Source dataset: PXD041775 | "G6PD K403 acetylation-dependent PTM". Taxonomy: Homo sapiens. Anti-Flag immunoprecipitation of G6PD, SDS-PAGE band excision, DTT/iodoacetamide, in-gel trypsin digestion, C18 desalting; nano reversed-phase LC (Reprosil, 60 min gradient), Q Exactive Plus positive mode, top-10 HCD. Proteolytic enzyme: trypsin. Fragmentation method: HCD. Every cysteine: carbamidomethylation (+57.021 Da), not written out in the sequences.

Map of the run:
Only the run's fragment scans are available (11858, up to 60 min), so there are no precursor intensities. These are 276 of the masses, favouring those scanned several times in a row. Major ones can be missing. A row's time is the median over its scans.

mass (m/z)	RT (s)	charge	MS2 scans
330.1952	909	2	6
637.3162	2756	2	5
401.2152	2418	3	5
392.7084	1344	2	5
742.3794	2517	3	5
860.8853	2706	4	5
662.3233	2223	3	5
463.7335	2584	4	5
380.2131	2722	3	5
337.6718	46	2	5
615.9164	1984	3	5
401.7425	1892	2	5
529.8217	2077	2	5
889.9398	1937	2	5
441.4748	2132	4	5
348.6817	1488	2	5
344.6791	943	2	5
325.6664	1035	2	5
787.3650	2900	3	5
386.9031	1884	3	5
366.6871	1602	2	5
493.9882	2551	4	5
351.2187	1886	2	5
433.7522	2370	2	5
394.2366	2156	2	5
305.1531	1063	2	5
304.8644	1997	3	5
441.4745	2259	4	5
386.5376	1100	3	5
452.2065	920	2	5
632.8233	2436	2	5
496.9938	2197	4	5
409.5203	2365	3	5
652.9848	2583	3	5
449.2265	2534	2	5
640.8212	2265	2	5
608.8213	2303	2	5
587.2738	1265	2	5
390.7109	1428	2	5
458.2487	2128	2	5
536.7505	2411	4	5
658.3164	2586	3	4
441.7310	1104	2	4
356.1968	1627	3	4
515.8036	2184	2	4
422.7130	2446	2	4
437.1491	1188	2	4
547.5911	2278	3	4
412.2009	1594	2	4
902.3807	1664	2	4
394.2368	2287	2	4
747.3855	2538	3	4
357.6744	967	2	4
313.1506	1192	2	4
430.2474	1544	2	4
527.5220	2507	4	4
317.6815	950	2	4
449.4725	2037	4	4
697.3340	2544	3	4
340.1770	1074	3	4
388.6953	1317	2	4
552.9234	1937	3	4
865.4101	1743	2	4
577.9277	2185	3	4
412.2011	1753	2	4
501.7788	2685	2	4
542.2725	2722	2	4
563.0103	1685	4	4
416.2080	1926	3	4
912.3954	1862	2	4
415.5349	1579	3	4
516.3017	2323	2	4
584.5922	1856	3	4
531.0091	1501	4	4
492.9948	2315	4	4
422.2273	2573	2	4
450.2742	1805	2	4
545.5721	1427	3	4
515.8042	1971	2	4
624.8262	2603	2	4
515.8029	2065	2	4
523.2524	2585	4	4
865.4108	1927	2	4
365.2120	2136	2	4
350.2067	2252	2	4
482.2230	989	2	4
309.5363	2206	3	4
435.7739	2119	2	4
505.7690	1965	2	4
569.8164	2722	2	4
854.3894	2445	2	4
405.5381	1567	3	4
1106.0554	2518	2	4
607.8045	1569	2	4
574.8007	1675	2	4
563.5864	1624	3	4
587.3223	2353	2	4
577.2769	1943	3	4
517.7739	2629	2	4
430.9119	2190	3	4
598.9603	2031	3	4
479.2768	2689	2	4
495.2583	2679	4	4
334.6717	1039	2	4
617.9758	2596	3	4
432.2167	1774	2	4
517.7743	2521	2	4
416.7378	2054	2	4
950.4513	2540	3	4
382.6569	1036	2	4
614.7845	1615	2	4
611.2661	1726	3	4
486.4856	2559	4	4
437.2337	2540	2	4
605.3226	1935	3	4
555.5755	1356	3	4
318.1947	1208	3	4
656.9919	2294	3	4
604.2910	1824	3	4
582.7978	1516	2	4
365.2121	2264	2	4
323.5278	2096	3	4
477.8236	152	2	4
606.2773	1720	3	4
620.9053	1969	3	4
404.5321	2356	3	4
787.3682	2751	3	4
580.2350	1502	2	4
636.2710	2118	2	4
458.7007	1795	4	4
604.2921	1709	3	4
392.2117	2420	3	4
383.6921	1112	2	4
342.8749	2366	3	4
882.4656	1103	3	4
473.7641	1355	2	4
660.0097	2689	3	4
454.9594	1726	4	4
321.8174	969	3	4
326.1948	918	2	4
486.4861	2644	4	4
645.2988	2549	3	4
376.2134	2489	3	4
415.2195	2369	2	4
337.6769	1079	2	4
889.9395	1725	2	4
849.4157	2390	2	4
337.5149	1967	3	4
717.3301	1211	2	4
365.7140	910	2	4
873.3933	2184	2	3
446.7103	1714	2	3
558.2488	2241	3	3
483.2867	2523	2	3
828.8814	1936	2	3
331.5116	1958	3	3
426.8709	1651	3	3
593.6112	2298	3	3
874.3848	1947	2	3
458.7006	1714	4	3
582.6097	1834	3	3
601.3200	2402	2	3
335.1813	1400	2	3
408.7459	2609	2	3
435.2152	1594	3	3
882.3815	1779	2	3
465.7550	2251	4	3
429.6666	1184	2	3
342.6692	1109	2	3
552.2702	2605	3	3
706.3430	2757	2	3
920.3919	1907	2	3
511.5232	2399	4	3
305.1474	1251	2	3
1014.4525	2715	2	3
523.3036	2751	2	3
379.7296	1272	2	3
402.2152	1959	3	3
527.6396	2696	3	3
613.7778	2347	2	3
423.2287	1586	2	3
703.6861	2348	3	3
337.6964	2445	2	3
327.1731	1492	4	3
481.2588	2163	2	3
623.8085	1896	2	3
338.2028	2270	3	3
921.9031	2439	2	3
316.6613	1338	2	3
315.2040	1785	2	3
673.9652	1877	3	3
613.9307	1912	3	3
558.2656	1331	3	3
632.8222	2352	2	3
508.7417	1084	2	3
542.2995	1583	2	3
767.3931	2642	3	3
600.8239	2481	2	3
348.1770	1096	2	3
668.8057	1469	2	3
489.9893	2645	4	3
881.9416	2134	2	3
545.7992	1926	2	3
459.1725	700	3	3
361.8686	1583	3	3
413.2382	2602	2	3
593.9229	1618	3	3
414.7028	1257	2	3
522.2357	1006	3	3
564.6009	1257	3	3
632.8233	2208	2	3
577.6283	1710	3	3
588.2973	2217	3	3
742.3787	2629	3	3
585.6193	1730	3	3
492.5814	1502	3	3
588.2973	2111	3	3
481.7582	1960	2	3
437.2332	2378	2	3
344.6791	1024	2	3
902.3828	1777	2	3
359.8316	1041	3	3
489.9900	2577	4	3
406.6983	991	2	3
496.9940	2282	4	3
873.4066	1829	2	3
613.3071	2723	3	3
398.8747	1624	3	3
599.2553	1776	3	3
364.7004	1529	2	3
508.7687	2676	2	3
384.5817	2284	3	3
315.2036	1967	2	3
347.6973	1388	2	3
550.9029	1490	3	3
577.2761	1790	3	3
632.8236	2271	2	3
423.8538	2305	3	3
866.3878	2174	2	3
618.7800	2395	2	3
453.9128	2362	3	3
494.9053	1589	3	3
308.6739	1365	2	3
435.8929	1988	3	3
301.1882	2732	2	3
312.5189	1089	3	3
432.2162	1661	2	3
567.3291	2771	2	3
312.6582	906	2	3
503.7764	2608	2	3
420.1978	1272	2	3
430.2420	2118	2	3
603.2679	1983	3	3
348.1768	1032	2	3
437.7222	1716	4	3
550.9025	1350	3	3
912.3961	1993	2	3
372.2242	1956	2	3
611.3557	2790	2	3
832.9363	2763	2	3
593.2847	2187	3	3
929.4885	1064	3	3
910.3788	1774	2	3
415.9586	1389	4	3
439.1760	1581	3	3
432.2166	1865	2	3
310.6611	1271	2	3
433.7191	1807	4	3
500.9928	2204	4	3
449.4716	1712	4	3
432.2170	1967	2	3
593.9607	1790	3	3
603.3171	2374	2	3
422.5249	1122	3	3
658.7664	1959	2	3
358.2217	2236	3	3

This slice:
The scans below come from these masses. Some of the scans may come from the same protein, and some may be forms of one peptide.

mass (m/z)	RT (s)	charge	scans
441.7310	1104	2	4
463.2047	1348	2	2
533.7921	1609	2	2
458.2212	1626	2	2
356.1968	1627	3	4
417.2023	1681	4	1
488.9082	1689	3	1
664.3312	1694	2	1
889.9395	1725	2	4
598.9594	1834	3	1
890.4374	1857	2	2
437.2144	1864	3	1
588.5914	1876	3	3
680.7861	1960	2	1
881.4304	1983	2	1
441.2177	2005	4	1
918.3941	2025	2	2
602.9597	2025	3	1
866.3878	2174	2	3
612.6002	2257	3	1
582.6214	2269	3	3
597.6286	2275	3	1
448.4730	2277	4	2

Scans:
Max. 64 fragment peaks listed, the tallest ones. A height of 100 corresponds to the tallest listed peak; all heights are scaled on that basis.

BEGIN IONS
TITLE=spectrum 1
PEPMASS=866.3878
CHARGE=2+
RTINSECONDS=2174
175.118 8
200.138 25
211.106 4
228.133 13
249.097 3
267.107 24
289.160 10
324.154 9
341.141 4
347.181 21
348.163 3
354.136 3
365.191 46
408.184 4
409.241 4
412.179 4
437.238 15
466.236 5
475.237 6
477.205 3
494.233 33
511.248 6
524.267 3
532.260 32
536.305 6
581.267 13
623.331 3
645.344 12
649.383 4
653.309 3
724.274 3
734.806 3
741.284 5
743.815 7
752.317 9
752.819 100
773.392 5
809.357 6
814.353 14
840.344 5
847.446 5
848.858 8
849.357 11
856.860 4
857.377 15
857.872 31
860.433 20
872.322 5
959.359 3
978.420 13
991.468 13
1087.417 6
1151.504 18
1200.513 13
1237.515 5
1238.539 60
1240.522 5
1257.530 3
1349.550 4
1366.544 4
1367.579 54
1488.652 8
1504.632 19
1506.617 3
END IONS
Best candidate: NIHESCMSQIGWNR (0.99)
Protein: Glucose-6-phosphate 1-dehydrogenase (G6PD, P11413)
Labelled peaks: 175.12 (y1); 289.16 (y2); 475.24 (y3); 532.26 (y4); 645.34 (y5); 773.39 (y6); 860.43 (y7); 991.47 (y8); 1151.50 (y9); 1238.54 (y10); 1367.58 (y11); 1504.63 (y12); 752.82 (y12^2); 809.36 (y13^2); 228.13 (b2); 365.19 (b3); 494.23 (b4); 581.27 (b5); 741.28 (b6); 872.32 (b7); 959.36 (b8); 1087.42 (b9); 1200.51 (b10); 1257.53 (b11); 1349.55 (y11-H2O); 743.82 (y12-H2O^2); 211.11 (b2-NH3); 347.18 (b3-H2O); 348.16 (b3-NH3); 477.21 (b4-NH3); 724.27 (b6-NH3); 200.14 (a2); 466.24 (a4); 857.38 (p-H2O^2); 857.87 (p-NH3^2); 249.10 (HE-H2O internal); 267.11 (HE internal); 354.14 (HES internal)

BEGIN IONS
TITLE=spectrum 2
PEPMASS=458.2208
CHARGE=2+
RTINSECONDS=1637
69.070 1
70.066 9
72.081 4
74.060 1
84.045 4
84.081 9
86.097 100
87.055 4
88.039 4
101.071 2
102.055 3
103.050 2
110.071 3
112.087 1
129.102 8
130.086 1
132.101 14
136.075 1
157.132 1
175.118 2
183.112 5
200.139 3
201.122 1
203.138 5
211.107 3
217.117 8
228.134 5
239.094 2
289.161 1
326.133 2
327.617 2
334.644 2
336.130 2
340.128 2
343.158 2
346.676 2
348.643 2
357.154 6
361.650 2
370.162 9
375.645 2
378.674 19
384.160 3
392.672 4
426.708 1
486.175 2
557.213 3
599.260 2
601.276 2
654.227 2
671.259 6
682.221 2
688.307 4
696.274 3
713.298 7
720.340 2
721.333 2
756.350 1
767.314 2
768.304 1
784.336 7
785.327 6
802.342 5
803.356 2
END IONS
Best candidate: LNSHM(ox)NAL (0.90) or LNSH(ox)MNAL (0.10)
Same sequence; the site is what is uncertain.
Protein: Glucose-6-phosphate 1-dehydrogenase (G6PD, P11413)
Labelled peaks for the leading candidate: 132.10 (y1); 203.14 (y2); 601.28 (y5); 688.31 (y6); 802.34 (y7); 228.13 (b2); 599.26 (b5); 713.30 (b6); 357.15 (b6^2); 784.34 (b7); 392.67 (b7^2); 785.33 (y7-NH3); 211.11 (b2-NH3); 696.27 (b6-NH3); 348.64 (b6-NH3^2); 720.34 (b7-CH4SO); 767.31 (b7-NH3); 384.16 (b7-NH3^2); 200.14 (a2); 486.18 (NSHM(ox) internal); 86.10 (immonium L/I); 87.06 (immonium N); 110.07 (immonium H)

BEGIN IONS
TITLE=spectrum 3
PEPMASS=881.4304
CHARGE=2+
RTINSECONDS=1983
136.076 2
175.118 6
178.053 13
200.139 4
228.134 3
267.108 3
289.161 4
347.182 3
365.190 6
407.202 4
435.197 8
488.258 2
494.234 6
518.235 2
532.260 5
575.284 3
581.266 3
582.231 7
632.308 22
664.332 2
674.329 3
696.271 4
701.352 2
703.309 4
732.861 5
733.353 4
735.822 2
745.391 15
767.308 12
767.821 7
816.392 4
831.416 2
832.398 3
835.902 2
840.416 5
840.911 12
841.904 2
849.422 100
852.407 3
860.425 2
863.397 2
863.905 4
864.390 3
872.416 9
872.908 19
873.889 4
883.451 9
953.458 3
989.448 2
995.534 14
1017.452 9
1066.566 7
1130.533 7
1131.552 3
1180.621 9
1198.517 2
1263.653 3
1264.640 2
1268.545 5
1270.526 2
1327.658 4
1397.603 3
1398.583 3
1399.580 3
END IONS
Best candidate: LN(-nh3)SHM(ox)NALHLGSQANR (0.60)
Protein: Glucose-6-phosphate 1-dehydrogenase (G6PD, P11413), if the peptide is right
Labelled peaks: 175.12 (y1); 289.16 (y2); 488.26 (y4); 575.28 (y5); 632.31 (y6); 745.39 (y7); 995.53 (y9); 1066.57 (y10); 1180.62 (y11); 1327.66 (y12); 664.33 (y12^2); 732.86 (y13^2); 435.20 (b4); 582.23 (b5); 696.27 (b6); 767.31 (b7); 1017.45 (b9); 1130.53 (b10); 1263.65 (y12-CH4SO); 518.24 (b5-CH4SO); 703.31 (b7-CH4SO); 816.39 (b8-CH4SO); 953.46 (b9-CH4SO); 407.20 (a4); 849.42 (p-CH4SO^2); 872.42 (p-H2O^2); 872.91 (p-NH3^2)

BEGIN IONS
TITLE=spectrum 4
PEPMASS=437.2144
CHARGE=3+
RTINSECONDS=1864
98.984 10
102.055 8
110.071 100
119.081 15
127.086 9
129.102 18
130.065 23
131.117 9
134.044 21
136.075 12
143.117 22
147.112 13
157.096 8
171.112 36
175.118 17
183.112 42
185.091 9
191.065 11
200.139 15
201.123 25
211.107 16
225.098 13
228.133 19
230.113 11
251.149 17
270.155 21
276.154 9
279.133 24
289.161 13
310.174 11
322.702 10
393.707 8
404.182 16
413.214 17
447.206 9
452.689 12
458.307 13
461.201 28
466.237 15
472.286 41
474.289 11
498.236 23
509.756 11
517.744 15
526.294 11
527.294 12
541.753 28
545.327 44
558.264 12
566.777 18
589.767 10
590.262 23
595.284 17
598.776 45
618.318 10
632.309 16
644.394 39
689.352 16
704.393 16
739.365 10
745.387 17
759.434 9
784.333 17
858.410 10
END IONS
Compared with scan 2, the neutral mass is about 394.19 Da heavier. Shared peaks include that scan's b2 and b7. Moved by the same mass: that scan's y1 to 526.29 (y5 here).
Best candidate: LNSHM(ox)NALHLGS (0.99)
Protein: Glucose-6-phosphate 1-dehydrogenase (G6PD, P11413)
Labelled peaks: 276.15 (y3); 413.21 (y4); 526.29 (y5); 858.41 (y8); 498.24 (y9^2); 541.75 (y10^2); 598.78 (y11^2); 228.13 (b2); 784.33 (b7); 517.74 (b9^2); 466.24 (y9-CH4SO^2); 509.76 (y10-CH4SO^2); 566.78 (y11-CH4SO^2); 589.77 (y11-H2O^2); 590.26 (y11-NH3^2); 211.11 (b2-NH3); 200.14 (a2); 110.07 (immonium H)

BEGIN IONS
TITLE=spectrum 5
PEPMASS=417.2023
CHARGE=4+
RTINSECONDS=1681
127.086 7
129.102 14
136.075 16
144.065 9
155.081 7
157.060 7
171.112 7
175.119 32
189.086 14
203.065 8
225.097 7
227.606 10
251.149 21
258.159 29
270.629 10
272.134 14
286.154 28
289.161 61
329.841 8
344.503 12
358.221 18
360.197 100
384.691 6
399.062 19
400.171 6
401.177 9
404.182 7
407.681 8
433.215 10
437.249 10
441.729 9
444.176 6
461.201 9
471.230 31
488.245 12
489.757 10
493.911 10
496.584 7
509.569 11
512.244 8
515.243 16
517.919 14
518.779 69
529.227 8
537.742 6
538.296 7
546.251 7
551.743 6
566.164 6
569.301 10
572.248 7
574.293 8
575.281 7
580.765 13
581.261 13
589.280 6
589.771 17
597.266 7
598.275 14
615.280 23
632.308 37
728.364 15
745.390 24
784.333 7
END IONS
Best candidate: NSHM(ox)NALHLGSQANR (0.95) or NSH(ox)MNALHLGSQANR (0.05)
Same sequence; the site is what is uncertain.
Protein: Glucose-6-phosphate 1-dehydrogenase (G6PD, P11413)
Labelled peaks for the leading candidate: 175.12 (y1); 289.16 (y2); 360.20 (y3); 575.28 (y5); 632.31 (y6); 745.39 (y7); 441.73 (y8^2); 517.92 (y14^3); 784.33 (b7); 461.20 (b8^2); 546.25 (b10^2); 589.77 (b11^2); 272.13 (y2-NH3); 471.23 (y4-NH3); 615.28 (y6-NH3); 728.36 (y7-NH3); 433.22 (y8-NH3^2); 489.76 (y9-NH3^2); 537.74 (b10-NH3^2); 580.77 (b11-H2O^2); 581.26 (b11-NH3^2); 171.11 (LG internal); 225.10 (SH internal); 251.15 (LH internal); 401.18 (SQAN internal)

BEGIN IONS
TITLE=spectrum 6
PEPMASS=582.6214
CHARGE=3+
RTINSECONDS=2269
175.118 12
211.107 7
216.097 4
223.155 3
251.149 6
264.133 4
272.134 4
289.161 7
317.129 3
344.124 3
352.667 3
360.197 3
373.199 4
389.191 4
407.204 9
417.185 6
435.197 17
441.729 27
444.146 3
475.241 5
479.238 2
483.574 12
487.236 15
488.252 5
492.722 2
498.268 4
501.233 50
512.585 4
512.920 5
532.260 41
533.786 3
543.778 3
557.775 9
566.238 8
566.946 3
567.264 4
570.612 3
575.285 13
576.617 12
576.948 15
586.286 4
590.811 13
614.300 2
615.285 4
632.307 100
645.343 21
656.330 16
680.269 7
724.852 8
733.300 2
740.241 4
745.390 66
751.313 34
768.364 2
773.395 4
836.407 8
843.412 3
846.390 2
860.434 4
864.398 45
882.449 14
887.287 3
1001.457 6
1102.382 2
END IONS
Relative to scan 5, this peptide measures about 80.06 Da heavier. Recurring here: that scan's y1, y2, y3, y5, y6, y7 and y8^2. Shifted by that mass, divided by the ion's charge: scan 5's b7 to 864.40 (b8 here), b8^2 to 501.23 (b9^2 here), b10^2 to 586.29 (b11^2 here).
Best candidate: LN(-nh3)SHMNALHLGSQANR (0.75)
Protein: Glucose-6-phosphate 1-dehydrogenase (G6PD, P11413), if the peptide is right
Labelled peaks: 175.12 (y1); 289.16 (y2); 360.20 (y3); 488.25 (y4); 575.29 (y5); 632.31 (y6); 745.39 (y7); 373.20 (y7^2); 882.45 (y8); 441.73 (y8^2); 498.27 (y9^2); 533.79 (y10^2); 590.81 (y11^2); 656.33 (y12^2); 724.85 (y13^2); 483.57 (y13^3); 768.36 (y14^2); 512.59 (y14^3); 211.11 (b2); 435.20 (b4); 566.24 (b5); 680.27 (b6); 751.31 (b7); 864.40 (b8); 1001.46 (b9); 501.23 (b9^2); 557.78 (b10^2); 586.29 (b11^2); 272.13 (y2-NH3); 614.30 (y6-H2O); 615.29 (y6-NH3); 417.19 (b4-H2O); 733.30 (b7-H2O); 846.39 (b8-H2O); 492.72 (b9-NH3^2); 407.20 (a4); 836.41 (a8); 576.62 (p-H2O^3); 576.95 (p-NH3^3); 216.10 (SQ internal); 223.16 (LH-CO internal); 251.15 (LH internal); 317.13 (MNA internal); 512.92 (y14^3 13C)

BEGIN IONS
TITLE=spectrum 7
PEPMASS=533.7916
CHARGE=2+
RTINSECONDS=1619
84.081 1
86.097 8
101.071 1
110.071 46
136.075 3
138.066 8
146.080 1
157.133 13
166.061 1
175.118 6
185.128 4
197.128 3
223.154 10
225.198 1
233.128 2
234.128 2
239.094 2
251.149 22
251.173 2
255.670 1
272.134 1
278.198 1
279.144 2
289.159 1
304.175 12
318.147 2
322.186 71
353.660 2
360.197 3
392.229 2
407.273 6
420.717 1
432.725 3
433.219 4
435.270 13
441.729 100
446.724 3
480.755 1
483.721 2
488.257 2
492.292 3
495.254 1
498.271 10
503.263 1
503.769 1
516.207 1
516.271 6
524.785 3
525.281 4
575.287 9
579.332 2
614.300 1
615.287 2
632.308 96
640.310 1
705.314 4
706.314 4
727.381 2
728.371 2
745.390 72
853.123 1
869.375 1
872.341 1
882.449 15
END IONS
Compared with scan 5, the neutral mass is about 599.21 Da lighter. Shared peaks include scan 5's y1, y2, y3, y5, y6, y7 and y8^2. Moved by the same mass: that scan's b7 to 185.13 (b2 here).
Best candidate: ALHLGSQANR (0.99)
Protein: Glucose-6-phosphate 1-dehydrogenase (G6PD, P11413)
Labelled peaks: 175.12 (y1); 289.16 (y2); 360.20 (y3); 488.26 (y4); 575.29 (y5); 632.31 (y6); 745.39 (y7); 882.45 (y8); 441.73 (y8^2); 498.27 (y9^2); 185.13 (b2); 322.19 (b3); 435.27 (b4); 492.29 (b5); 272.13 (y2-NH3); 279.14 (y5-H2O^2); 614.30 (y6-H2O); 615.29 (y6-NH3); 727.38 (y7-H2O); 728.37 (y7-NH3); 432.73 (y8-H2O^2); 433.22 (y8-NH3^2); 304.18 (b3-H2O); 157.13 (a2); 407.27 (a4); 524.79 (p-H2O^2); 525.28 (p-NH3^2); 223.15 (LH-CO internal); 251.15 (LH internal); 86.10 (immonium L/I); 101.07 (immonium Q); 110.07 (immonium H)

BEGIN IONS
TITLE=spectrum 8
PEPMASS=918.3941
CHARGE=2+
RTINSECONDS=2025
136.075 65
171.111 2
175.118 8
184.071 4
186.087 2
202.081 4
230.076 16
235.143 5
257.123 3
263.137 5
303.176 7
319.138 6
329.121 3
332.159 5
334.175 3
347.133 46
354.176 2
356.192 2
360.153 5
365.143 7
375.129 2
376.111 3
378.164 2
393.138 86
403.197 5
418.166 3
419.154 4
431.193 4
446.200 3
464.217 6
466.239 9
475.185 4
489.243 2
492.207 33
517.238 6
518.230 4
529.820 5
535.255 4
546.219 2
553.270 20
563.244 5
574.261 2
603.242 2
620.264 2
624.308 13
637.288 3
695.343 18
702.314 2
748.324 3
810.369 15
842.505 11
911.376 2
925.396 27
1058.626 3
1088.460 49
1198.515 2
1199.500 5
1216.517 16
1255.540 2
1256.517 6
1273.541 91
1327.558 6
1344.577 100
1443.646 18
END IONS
Best candidate: NS(fo)YVAGQYDDAASYQR (0.70) or (fo)-NSYVAGQYDDAASYQR (0.10)
Same sequence; the site is what is uncertain.
Protein: Glucose-6-phosphate 1-dehydrogenase (G6PD, P11413), if the peptide is right
Labelled peaks for the leading candidate: 175.12 (y1); 303.18 (y2); 466.24 (y3); 553.27 (y4); 624.31 (y5); 695.34 (y6); 810.37 (y7); 925.40 (y8); 1088.46 (y9); 1216.52 (y10); 1273.54 (y11); 1344.58 (y12); 1443.65 (y13); 230.08 (b2); 393.14 (b3); 492.21 (b4); 563.24 (b5); 620.26 (b6); 748.32 (b7); 535.26 (y4-H2O); 1198.52 (y10-H2O); 1199.50 (y10-NH3); 1256.52 (y11-NH3); 1327.56 (y12-NH3); 375.13 (b3-H2O); 376.11 (b3-NH3); 475.19 (b4-NH3); 546.22 (b5-NH3); 603.24 (b6-NH3); 202.08 (a2); 365.14 (a3); 171.11 (VA internal); 186.09 (GQ internal); 235.14 (YV-CO internal); 257.12 (AGQ internal); 263.14 (YV internal); 334.18 (YVA internal); 356.19 (VAGQ internal); 360.15 (S(fo)YV-H2O internal); 378.16 (S(fo)YV internal); 136.08 (immonium Y)

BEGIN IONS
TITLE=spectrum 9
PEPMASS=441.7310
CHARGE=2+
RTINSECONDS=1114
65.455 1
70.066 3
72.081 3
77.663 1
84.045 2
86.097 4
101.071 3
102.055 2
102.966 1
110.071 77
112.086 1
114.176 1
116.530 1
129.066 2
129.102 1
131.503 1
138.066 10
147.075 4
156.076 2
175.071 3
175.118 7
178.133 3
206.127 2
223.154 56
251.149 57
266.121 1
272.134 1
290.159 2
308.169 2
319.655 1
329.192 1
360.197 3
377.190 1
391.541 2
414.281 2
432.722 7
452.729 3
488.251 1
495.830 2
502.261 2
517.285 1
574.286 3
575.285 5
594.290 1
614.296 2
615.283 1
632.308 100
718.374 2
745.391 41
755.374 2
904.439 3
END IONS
Compared with scan 7, the neutral mass is about 184.12 Da lighter. Shared peaks include scan 7's y1, y3, y4, y5, y6 and y7. Moved by the same mass: scan 7's b4 to 251.15 (b2 here), b5 to 308.17 (b3 here).
Best candidate: HLGSQANR (0.99)
Protein: Glucose-6-phosphate 1-dehydrogenase (G6PD, P11413)
Labelled peaks: 175.12 (y1); 360.20 (y3); 488.25 (y4); 575.29 (y5); 632.31 (y6); 745.39 (y7); 251.15 (b2); 308.17 (b3); 594.29 (b6); 272.13 (y2-NH3); 614.30 (y6-H2O); 615.28 (y6-NH3); 290.16 (b3-H2O); 377.19 (b4-H2O); 223.15 (a2); 432.72 (p-H2O^2); 84.05 (immonium Q-NH3); 86.10 (immonium L/I); 101.07 (immonium Q); 110.07 (immonium H); 112.09 (immonium R-NH3)

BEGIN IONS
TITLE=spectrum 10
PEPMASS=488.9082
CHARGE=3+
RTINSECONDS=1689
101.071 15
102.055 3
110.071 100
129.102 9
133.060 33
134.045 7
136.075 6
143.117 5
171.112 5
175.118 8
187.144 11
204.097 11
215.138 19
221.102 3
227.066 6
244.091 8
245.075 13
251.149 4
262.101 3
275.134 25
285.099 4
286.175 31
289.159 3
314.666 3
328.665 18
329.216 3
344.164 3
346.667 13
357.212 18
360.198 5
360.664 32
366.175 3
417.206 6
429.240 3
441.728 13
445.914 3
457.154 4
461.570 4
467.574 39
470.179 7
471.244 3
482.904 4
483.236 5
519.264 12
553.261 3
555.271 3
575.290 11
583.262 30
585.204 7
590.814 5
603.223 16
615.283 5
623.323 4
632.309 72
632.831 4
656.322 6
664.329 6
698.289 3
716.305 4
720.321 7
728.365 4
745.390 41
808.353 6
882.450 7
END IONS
Against scan 5, the neutral mass is about 201.08 Da lighter. Shared peaks include that scan's y1, y2, y3, y5, y6, y7 and y8^2. Shifted by that mass, divided by the ion's charge: that scan's b7 to 583.26 (b5 here), b8^2 to 360.66 (b6^2 here).
Best candidate: HM(ox)NALHLGSQANR (0.95)
Protein: Glucose-6-phosphate 1-dehydrogenase (G6PD, P11413)
Labelled peaks: 175.12 (y1); 289.16 (y2); 360.20 (y3); 575.29 (y5); 632.31 (y6); 745.39 (y7); 882.45 (y8); 441.73 (y8^2); 590.81 (y11^2); 664.33 (y12^2); 285.10 (b2); 470.18 (b4); 583.26 (b5); 720.32 (b6); 360.66 (b6^2); 417.21 (b7^2); 553.26 (b10^2); 615.28 (y6-NH3); 728.37 (y7-NH3); 221.10 (b2-CH4SO); 519.26 (b5-CH4SO); 656.32 (b6-CH4SO); 555.27 (a5); 467.57 (p-CH4SO^3); 482.90 (p-H2O^3); 483.24 (p-NH3^3); 143.12 (LG-CO internal); 171.11 (LG internal); 251.15 (LH internal); 101.07 (immonium Q); 110.07 (immonium H)

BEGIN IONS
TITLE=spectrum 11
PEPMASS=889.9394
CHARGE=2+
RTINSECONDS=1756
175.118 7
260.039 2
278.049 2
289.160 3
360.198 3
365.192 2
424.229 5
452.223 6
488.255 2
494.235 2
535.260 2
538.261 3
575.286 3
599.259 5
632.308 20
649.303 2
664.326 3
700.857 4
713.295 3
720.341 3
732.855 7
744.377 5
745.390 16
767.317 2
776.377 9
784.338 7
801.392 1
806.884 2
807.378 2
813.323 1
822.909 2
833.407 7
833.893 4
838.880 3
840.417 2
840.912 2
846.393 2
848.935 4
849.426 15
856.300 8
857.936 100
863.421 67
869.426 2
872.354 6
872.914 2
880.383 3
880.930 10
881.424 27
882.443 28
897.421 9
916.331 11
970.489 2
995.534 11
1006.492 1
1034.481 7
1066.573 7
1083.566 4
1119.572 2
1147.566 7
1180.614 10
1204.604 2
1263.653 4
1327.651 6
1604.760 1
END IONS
Compared with scan 5, this peptide measures about 113.08 Da heavier. Recurring here: scan 5's y1, y2, y3, y5, y6 and y7. Shifted by that mass: that scan's b7 to 897.42 (b8 here).
Best candidate: LNSHM(ox)NALHLGSQANR (0.99)
Protein: Glucose-6-phosphate 1-dehydrogenase (G6PD, P11413)
Labelled peaks: 175.12 (y1); 289.16 (y2); 360.20 (y3); 488.26 (y4); 575.29 (y5); 632.31 (y6); 745.39 (y7); 882.44 (y8); 995.53 (y9); 1066.57 (y10); 1180.61 (y11); 1327.65 (y12); 664.33 (y12^2); 732.86 (y13^2); 776.38 (y14^2); 452.22 (b4); 599.26 (b5); 713.30 (b6); 784.34 (b7); 897.42 (b8); 1034.48 (b9); 1147.57 (b10); 1604.76 (b15); 1263.65 (y12-CH4SO); 700.86 (y13-CH4SO^2); 744.38 (y14-CH4SO^2); 535.26 (b5-CH4SO); 649.30 (b6-CH4SO); 720.34 (b7-CH4SO); 767.32 (b7-NH3); 1083.57 (b10-CH4SO); 424.23 (a4); 869.43 (a8); 1006.49 (a9); 1119.57 (a10); 857.94 (p-CH4SO^2); 880.93 (p-H2O^2); 881.42 (p-NH3^2)

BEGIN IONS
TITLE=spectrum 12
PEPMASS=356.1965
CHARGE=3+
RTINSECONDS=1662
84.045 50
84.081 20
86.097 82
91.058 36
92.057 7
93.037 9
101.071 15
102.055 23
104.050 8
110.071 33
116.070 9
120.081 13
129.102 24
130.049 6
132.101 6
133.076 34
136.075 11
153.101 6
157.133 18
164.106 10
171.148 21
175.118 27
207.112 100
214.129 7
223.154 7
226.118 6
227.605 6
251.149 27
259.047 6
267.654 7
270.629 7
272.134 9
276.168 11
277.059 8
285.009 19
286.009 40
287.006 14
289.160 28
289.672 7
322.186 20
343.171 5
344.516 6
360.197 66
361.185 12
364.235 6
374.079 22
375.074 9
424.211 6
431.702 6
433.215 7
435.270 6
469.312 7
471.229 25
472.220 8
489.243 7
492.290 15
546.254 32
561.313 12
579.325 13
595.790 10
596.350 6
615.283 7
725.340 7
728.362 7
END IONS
The same neutral mass as scan 7, in a different charge state. Shared peaks include scan 7's b3, b4, b5, y1, y2 and y3.
Best candidate: ALHLGSQANR (0.99)
Protein: Glucose-6-phosphate 1-dehydrogenase (G6PD, P11413)
Labelled peaks: 175.12 (y1); 289.16 (y2); 360.20 (y3); 322.19 (b3); 435.27 (b4); 492.29 (b5); 579.33 (b6); 272.13 (y2-NH3); 343.17 (y3-NH3); 471.23 (y4-NH3); 615.28 (y6-NH3); 728.36 (y7-NH3); 433.22 (y8-NH3^2); 561.31 (b6-H2O); 157.13 (a2); 364.24 (LHL internal); 84.05 (immonium Q-NH3); 86.10 (immonium L/I); 101.07 (immonium Q); 110.07 (immonium H)

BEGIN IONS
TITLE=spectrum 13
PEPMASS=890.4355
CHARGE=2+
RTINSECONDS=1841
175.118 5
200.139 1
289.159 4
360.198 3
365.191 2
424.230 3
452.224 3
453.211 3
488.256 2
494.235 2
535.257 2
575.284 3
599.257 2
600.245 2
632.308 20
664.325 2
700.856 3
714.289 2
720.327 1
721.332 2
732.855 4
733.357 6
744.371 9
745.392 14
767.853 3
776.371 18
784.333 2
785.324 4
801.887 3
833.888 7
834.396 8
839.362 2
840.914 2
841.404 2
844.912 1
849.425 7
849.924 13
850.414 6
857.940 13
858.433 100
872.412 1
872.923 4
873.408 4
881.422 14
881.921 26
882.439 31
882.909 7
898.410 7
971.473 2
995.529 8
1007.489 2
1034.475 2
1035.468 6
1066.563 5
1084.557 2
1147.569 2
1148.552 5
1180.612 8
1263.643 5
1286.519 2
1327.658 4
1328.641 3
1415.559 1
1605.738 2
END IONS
Compared with scan 11, this peptide measures about 0.99 Da heavier. Recurring here: that scan's y8, y9, y10, y11, y12, y12^2, y13^2 and y14^2. Moved by the same mass: that scan's b4 to 453.21, b5 to 600.25, b6 to 714.29, b7 to 785.32, b8 to 898.41.
Best candidate: LN(deam)SHM(ox)NALHLGSQANR (0.99)
Protein: Glucose-6-phosphate 1-dehydrogenase (G6PD, P11413)
Labelled peaks: 175.12 (y1); 289.16 (y2); 360.20 (y3); 488.26 (y4); 575.28 (y5); 632.31 (y6); 745.39 (y7); 882.44 (y8); 995.53 (y9); 1066.56 (y10); 1180.61 (y11); 1327.66 (y12); 664.33 (y12^2); 732.86 (y13^2); 776.37 (y14^2); 833.89 (y15^2); 453.21 (b4); 600.25 (b5); 714.29 (b6); 785.32 (b7); 898.41 (b8); 1035.47 (b9); 1148.55 (b10); 1605.74 (b15); 1263.64 (y12-CH4SO); 700.86 (y13-CH4SO^2); 744.37 (y14-CH4SO^2); 767.85 (y14-NH3^2); 801.89 (y15-CH4SO^2); 858.43 (p-CH4SO^2); 881.42 (p-H2O^2); 881.92 (p-NH3^2); 733.36 (y13^2 13C); 834.40 (y15^2 13C)

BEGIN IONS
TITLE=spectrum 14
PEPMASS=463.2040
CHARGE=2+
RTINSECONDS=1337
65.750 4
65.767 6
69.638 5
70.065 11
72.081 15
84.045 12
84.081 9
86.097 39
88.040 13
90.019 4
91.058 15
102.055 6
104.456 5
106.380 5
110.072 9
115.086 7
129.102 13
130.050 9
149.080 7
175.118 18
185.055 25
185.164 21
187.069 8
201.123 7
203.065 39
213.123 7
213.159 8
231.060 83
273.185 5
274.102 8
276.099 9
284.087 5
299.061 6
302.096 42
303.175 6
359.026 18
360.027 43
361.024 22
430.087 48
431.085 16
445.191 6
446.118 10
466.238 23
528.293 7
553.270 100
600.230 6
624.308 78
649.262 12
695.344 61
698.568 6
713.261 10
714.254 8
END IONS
Best candidate: DDAASYQR (0.99)
Protein: Glucose-6-phosphate 1-dehydrogenase (G6PD, P11413)
Labelled peaks: 175.12 (y1); 303.18 (y2); 466.24 (y3); 553.27 (y4); 624.31 (y5); 695.34 (y6); 231.06 (b2); 302.10 (b3); 284.09 (b3-H2O); 88.04 (a1); 203.07 (a2); 274.10 (a3); 187.07 (DA internal); 84.05 (immonium Q-NH3)

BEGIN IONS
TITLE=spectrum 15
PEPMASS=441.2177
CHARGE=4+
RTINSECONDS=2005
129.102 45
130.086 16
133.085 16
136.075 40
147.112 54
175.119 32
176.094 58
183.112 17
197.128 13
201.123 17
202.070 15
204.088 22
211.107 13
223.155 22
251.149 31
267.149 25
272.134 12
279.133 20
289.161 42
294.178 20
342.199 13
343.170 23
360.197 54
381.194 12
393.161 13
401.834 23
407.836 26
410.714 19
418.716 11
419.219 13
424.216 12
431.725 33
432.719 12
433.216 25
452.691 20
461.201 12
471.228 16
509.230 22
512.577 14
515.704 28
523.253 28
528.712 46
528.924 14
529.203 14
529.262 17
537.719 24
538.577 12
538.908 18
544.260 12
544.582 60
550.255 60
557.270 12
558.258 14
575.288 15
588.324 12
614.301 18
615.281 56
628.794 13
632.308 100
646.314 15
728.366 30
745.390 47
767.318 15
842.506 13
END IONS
Best candidate: LN(-nh3)SHM(ox)NALHLGSQANR (0.40) or LNSHM(ox)N(-nh3)ALHLGSQANR (0.25)
Same sequence; the site is what is uncertain.
Protein: Glucose-6-phosphate 1-dehydrogenase (G6PD, P11413), if the peptide is right
Labelled peaks for the leading candidate: 175.12 (y1); 289.16 (y2); 360.20 (y3); 575.29 (y5); 632.31 (y6); 745.39 (y7); 550.26 (y15^3); 211.11 (b2); 767.32 (b7); 509.23 (b9^2); 272.13 (y2-NH3); 343.17 (y3-NH3); 471.23 (y4-NH3); 558.26 (y5-NH3); 614.30 (y6-H2O); 615.28 (y6-NH3); 728.37 (y7-NH3); 432.72 (y8-H2O^2); 433.22 (y8-NH3^2); 628.79 (b12-H2O^2); 183.11 (a2); 223.16 (LH-CO internal); 251.15 (LH internal)

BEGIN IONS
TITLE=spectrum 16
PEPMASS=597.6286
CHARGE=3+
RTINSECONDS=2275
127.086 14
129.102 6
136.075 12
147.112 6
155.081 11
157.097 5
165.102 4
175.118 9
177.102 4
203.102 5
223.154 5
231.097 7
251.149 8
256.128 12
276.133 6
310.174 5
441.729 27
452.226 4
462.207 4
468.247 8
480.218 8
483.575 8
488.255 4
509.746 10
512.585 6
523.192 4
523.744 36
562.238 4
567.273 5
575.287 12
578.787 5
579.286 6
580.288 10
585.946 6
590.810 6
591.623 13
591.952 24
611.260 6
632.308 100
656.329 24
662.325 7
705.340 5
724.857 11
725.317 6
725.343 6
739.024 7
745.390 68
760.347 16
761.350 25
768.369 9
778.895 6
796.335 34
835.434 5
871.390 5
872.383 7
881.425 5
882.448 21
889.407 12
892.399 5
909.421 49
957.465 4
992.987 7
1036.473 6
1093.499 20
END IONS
Against scan 11, the neutral mass is about 12.00 Da heavier. Shared peaks include scan 11's y1, y4, y5, y6, y7 and y8. Moved by the same mass: scan 11's b5 to 611.26, b7 to 796.34, b8 to 909.42.
Best candidate: (fo)-LNSHMNALHLGSQANR (0.85)
Protein: Glucose-6-phosphate 1-dehydrogenase (G6PD, P11413)
Labelled peaks: 175.12 (y1); 488.26 (y4); 575.29 (y5); 632.31 (y6); 745.39 (y7); 882.45 (y8); 441.73 (y8^2); 590.81 (y11^2); 656.33 (y12^2); 724.86 (y13^2); 483.58 (y13^3); 768.37 (y14^2); 512.59 (y14^3); 256.13 (b2); 480.22 (b4); 611.26 (b5); 796.34 (b7); 909.42 (b8); 523.74 (b9^2); 580.29 (b10^2); 462.21 (b4-H2O); 892.40 (b8-NH3); 452.23 (a4); 881.43 (a8); 591.62 (p-H2O^3); 591.95 (p-NH3^3); 223.15 (LH-CO internal); 251.15 (LH internal)

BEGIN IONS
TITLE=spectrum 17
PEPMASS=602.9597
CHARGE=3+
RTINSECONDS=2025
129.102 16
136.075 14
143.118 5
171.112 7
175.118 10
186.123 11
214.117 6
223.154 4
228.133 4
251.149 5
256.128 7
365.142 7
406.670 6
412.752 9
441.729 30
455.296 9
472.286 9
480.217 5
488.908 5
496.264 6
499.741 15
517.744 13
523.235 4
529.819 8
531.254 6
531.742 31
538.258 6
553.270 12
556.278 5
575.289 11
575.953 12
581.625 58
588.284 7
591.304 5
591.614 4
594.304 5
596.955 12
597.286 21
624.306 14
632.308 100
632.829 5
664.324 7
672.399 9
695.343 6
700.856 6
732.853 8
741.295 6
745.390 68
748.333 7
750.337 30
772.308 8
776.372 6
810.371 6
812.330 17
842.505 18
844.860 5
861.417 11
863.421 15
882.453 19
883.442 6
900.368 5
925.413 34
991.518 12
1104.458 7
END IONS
Against scan 16, this peptide measures about 15.99 Da heavier. The peaks in common include that scan's b2, b4, y1, y5, y6, y7, y8 and y8^2. Moved by the same mass, divided by the ion's charge: scan 16's b7 to 812.33, b8 to 925.41, b9^2 to 531.74, b10^2 to 588.28, y12^2 to 664.32.
Best candidate: (fo)-LNSHM(ox)NALHLGSQANR (0.65) or LNS(fo)HM(ox)NALHLGSQANR (0.10)
Same sequence; the site is what is uncertain.
Protein: Glucose-6-phosphate 1-dehydrogenase (G6PD, P11413), if the peptide is right
Labelled peaks for the leading candidate: 175.12 (y1); 575.29 (y5); 632.31 (y6); 745.39 (y7); 882.45 (y8); 441.73 (y8^2); 664.32 (y12^2); 732.85 (y13^2); 488.91 (y13^3); 776.37 (y14^2); 256.13 (b2); 480.22 (b4); 741.30 (b6); 812.33 (b7); 406.67 (b7^2); 925.41 (b8); 531.74 (b9^2); 588.28 (b10^2); 700.86 (y13-CH4SO^2); 748.33 (b7-CH4SO); 861.42 (b8-CH4SO); 228.13 (a2); 581.63 (p-CH4SO^3); 596.96 (p-H2O^3); 597.29 (p-NH3^3); 143.12 (LG-CO internal); 171.11 (LG internal); 223.15 (LH-CO internal); 251.15 (LH internal)

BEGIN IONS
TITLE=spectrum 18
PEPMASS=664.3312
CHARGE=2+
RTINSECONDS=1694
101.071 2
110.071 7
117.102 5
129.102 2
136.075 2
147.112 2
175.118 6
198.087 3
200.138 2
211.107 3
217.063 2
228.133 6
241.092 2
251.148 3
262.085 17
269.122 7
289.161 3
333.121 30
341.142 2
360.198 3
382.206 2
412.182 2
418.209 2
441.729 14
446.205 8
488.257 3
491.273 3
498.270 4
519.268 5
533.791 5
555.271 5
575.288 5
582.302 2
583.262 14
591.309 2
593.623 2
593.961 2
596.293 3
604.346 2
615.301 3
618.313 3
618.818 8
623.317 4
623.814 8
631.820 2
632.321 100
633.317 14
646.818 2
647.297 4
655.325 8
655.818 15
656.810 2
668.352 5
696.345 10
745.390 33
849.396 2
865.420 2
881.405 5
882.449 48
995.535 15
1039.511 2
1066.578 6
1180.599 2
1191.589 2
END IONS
Relative to scan 10, this peptide measures about 137.05 Da lighter. Recurring here: that scan's y1, y2, y3, y5, y7, y8 and y8^2. Moved by the same mass: that scan's b4 to 333.12 (b3 here), b5 to 446.21 (b4 here), b6 to 583.26 (b5 here).
Best candidate: M(ox)NALHLGSQANR (0.99)
Protein: Glucose-6-phosphate 1-dehydrogenase (G6PD, P11413)
Labelled peaks: 175.12 (y1); 289.16 (y2); 360.20 (y3); 488.26 (y4); 575.29 (y5); 745.39 (y7); 882.45 (y8); 441.73 (y8^2); 995.54 (y9); 498.27 (y9^2); 1066.58 (y10); 533.79 (y10^2); 262.09 (b2); 333.12 (b3); 446.21 (b4); 583.26 (b5); 696.35 (b6); 865.42 (y8-NH3); 582.30 (y11-NH3^2); 198.09 (b2-CH4SO); 269.12 (b3-CH4SO); 382.21 (b4-CH4SO); 519.27 (b5-CH4SO); 418.21 (a4); 555.27 (a5); 668.35 (a6); 655.33 (p-H2O^2); 655.82 (p-NH3^2); 251.15 (LH internal); 101.07 (immonium Q); 110.07 (immonium H)

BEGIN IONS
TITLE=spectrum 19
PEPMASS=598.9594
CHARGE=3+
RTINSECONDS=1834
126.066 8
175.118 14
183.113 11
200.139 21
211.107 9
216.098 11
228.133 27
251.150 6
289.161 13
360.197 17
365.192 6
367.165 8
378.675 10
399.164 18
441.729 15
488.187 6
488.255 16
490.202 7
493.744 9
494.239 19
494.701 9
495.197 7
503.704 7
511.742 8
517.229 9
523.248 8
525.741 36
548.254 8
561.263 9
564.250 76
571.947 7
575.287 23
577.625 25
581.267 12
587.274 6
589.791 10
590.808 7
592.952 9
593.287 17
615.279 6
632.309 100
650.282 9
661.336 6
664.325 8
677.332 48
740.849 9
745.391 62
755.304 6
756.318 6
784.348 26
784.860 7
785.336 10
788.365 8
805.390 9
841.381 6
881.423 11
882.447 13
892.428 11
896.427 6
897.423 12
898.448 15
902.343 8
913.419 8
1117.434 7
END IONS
Relative to scan 11, this peptide measures about 15.99 Da heavier. Recurring here: scan 11's y2, y3, y4, y5, y6, y7, y8 and y12^2. Moved by the same mass, divided by the ion's charge: that scan's b8 to 913.42, y13^2 to 740.85.
Best candidate: LNSH(ox)M(ox)NALHLGSQANR (0.85)
Protein: Glucose-6-phosphate 1-dehydrogenase (G6PD, P11413)
Labelled peaks: 175.12 (y1); 289.16 (y2); 360.20 (y3); 488.26 (y4); 575.29 (y5); 632.31 (y6); 745.39 (y7); 882.45 (y8); 441.73 (y8^2); 590.81 (y11^2); 664.33 (y12^2); 740.85 (y13^2); 494.24 (y13^3); 523.25 (y14^3); 561.26 (y15^3); 228.13 (b2); 913.42 (b8); 525.74 (b9^2); 615.28 (y6-NH3); 211.11 (b2-NH3); 517.23 (b9-NH3^2); 200.14 (a2); 577.63 (p-CH4SO^3); 592.95 (p-H2O^3); 593.29 (p-NH3^3); 216.10 (SQ internal); 251.15 (LH internal)

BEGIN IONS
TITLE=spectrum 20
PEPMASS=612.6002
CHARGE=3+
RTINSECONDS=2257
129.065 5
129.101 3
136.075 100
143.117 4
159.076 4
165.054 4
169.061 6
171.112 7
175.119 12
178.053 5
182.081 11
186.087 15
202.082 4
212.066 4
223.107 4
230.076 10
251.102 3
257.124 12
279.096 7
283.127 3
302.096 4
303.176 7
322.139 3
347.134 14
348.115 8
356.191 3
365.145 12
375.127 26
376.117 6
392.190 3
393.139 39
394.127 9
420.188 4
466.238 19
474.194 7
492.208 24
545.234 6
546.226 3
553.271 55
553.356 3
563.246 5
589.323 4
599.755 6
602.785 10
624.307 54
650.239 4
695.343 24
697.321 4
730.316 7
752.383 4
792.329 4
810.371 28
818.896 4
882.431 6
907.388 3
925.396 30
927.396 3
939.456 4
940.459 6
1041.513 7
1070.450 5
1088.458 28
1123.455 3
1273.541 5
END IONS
Relative to scan 14, the neutral mass is about 910.39 Da heavier. Recurring here: that scan's y1, y2, y3, y4, y5 and y6.
Best candidate: (fo)-NSYVAGQYDDAASYQR (0.60) or NS(fo)YVAGQYDDAASYQR (0.25)
Same sequence; the site is what is uncertain.
Protein: Glucose-6-phosphate 1-dehydrogenase (G6PD, P11413)
Labelled peaks for the leading candidate: 175.12 (y1); 303.18 (y2); 466.24 (y3); 553.27 (y4); 624.31 (y5); 695.34 (y6); 810.37 (y7); 925.40 (y8); 1088.46 (y9); 1273.54 (y11); 230.08 (b2); 393.14 (b3); 492.21 (b4); 563.25 (b5); 907.39 (y8-H2O); 1070.45 (y9-H2O); 599.76 (y10-H2O^2); 212.07 (b2-H2O); 375.13 (b3-H2O); 474.19 (b4-H2O); 545.23 (b5-H2O); 730.32 (b7-H2O); 202.08 (a2); 365.15 (a3); 129.07 (AG internal); 143.12 (VA-CO internal); 159.08 (AS internal); 171.11 (VA internal); 186.09 (GQ internal); 223.11 (SY-CO internal); 251.10 (SY internal); 257.12 (AGQ internal); 279.10 (YD internal); 302.10 (DDA internal); 322.14 (ASY internal); 356.19 (VAGQ internal); 420.19 (AGQY internal); 136.08 (immonium Y)

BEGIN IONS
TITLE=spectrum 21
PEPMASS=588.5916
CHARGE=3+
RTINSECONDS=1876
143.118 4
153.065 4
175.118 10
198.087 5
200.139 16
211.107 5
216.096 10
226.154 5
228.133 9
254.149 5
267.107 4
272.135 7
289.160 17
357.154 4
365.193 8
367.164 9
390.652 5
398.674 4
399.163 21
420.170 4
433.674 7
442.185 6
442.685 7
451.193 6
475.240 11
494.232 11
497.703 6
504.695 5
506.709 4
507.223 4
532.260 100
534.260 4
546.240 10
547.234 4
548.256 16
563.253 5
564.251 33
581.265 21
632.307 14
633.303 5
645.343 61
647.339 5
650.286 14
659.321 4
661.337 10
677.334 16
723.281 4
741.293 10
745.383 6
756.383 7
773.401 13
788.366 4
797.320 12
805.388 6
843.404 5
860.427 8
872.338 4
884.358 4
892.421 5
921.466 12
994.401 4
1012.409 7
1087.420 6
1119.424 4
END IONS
Against scan 1, this peptide measures about 31.99 Da heavier. The peaks in common include scan 1's b3, b4, b5, b6, b7, b9, y1 and y2. Moved by the same mass: scan 1's y3 to 507.22, y4 to 564.25, y5 to 677.33, y6 to 805.39, y7 to 892.42.
Best candidate: NIHESCMSQIGW(diox)NR (0.80)
Protein: Glucose-6-phosphate 1-dehydrogenase (G6PD, P11413), if the peptide is right
Labelled peaks: 175.12 (y1); 289.16 (y2); 507.22 (y3); 564.25 (y4); 677.33 (y5); 805.39 (y6); 892.42 (y7); 228.13 (b2); 365.19 (b3); 494.23 (b4); 581.27 (b5); 741.29 (b6); 872.34 (b7); 1087.42 (b9); 272.14 (y2-NH3); 546.24 (y4-H2O); 788.37 (y6-NH3); 211.11 (b2-NH3); 563.25 (b5-H2O); 723.28 (b6-H2O); 200.14 (a2)

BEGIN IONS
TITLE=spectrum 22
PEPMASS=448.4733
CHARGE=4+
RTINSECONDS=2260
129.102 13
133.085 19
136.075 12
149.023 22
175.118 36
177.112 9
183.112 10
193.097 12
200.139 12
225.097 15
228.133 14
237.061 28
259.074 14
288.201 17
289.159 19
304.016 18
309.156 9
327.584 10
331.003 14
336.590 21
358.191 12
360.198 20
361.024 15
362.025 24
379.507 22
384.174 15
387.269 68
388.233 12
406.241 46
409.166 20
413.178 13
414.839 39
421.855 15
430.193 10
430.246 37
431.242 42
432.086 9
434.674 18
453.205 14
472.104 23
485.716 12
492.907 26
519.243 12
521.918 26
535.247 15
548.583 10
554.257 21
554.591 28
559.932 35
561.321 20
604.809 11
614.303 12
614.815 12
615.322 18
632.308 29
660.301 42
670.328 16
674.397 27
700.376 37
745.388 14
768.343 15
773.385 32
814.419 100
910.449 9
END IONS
Relative to scan 19, this peptide measures about 3.99 Da lighter. Shared peaks include scan 19's b2, y1, y2 and y3. Moved by the same mass, divided by the ion's charge: that scan's y13^3 to 492.91, y14^3 to 521.92, y15^3 to 559.93.
Best candidate: LNSHMNALHLGS(fo)QANR (0.80)
Protein: Glucose-6-phosphate 1-dehydrogenase (G6PD, P11413), if the peptide is right
Labelled peaks: 175.12 (y1); 289.16 (y2); 360.20 (y3); 660.30 (y6); 773.39 (y7); 910.45 (y8); 604.81 (y11^2); 670.33 (y12^2); 492.91 (y13^3); 521.92 (y14^3); 559.93 (y15^3); 228.13 (b2); 768.34 (b7); 200.14 (a2)

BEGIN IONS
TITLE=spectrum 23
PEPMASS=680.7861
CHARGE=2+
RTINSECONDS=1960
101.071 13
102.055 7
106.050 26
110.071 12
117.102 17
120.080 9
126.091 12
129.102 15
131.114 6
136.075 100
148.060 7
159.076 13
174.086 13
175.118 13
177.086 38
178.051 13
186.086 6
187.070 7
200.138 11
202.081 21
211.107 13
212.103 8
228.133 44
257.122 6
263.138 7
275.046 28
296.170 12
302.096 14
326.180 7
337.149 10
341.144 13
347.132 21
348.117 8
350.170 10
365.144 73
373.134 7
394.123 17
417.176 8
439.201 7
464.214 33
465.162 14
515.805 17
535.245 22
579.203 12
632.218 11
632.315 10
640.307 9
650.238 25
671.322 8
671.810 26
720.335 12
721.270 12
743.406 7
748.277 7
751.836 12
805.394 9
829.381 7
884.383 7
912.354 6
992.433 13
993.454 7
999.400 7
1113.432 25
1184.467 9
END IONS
Best candidate: NSYVAGQYDDAAS (0.99)
Protein: Glucose-6-phosphate 1-dehydrogenase (G6PD, P11413)
Labelled peaks: 106.05 (y1); 177.09 (y2); 202.08 (b2); 365.14 (b3); 464.21 (b4); 535.25 (b5); 720.34 (b7); 1113.43 (b10); 1184.47 (b11); 159.08 (y2-H2O); 347.13 (b3-H2O); 348.12 (b3-NH3); 174.09 (a2); 337.15 (a3); 186.09 (GQ internal); 187.07 (DA internal); 228.13 (VAG internal); 257.12 (AGQ internal); 263.14 (YV internal); 302.10 (DDA internal); 350.17 (SYV internal); 373.13 (DDAA internal); 394.12 (YDD internal); 465.16 (YDDA internal); 101.07 (immonium Q); 136.08 (immonium Y)

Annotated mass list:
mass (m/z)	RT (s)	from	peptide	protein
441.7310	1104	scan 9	HLGSQANR	G6PD
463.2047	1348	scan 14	DDAASYQR	G6PD
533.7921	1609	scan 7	ALHLGSQANR	G6PD
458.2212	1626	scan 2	LNSHM(ox)NAL (site uncertain)	G6PD
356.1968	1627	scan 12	ALHLGSQANR	G6PD
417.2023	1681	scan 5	NSHM(ox)NALHLGSQANR (site uncertain)	G6PD
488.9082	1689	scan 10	HM(ox)NALHLGSQANR	G6PD
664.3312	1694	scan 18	M(ox)NALHLGSQANR	G6PD
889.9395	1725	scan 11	LNSHM(ox)NALHLGSQANR	G6PD
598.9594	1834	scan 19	LNSH(ox)M(ox)NALHLGSQANR	G6PD
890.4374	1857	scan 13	LN(deam)SHM(ox)NALHLGSQANR	G6PD
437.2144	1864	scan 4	LNSHM(ox)NALHLGS	G6PD
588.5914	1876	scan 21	NIHESCMSQIGW(diox)NR (uncertain)	G6PD, if the peptide is right
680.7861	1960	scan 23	NSYVAGQYDDAAS	G6PD
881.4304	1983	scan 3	LN(-nh3)SHM(ox)NALHLGSQANR (uncertain)	G6PD, if the peptide is right
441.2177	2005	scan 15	LN(-nh3)SHM(ox)NALHLGSQANR (only a guess)	G6PD, if the peptide is right
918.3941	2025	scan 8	NS(fo)YVAGQYDDAASYQR (uncertain)	G6PD, if the peptide is right
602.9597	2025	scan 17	(fo)-LNSHM(ox)NALHLGSQANR (uncertain)	G6PD, if the peptide is right
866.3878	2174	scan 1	NIHESCMSQIGWNR	G6PD
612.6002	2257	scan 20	(fo)-NSYVAGQYDDAASYQR (site uncertain)	G6PD
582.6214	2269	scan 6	LN(-nh3)SHMNALHLGSQANR (uncertain)	G6PD, if the peptide is right
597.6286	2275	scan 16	(fo)-LNSHMNALHLGSQANR	G6PD
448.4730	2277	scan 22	LNSHMNALHLGS(fo)QANR (uncertain)	G6PD, if the peptide is right

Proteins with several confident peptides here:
- Scans 1, 2, 4, 5, 7, 9, 10, 11, 12, 13, 14, 16, 18, 19, 20 and 23: 12 peptides of Glucose-6-phosphate 1-dehydrogenase (G6PD, P11413). These scans cover residues 105-136 and 153-166 of its 515 residues. Scans 3, 6, 8, 15, 17, 21 and 22 may belong here too.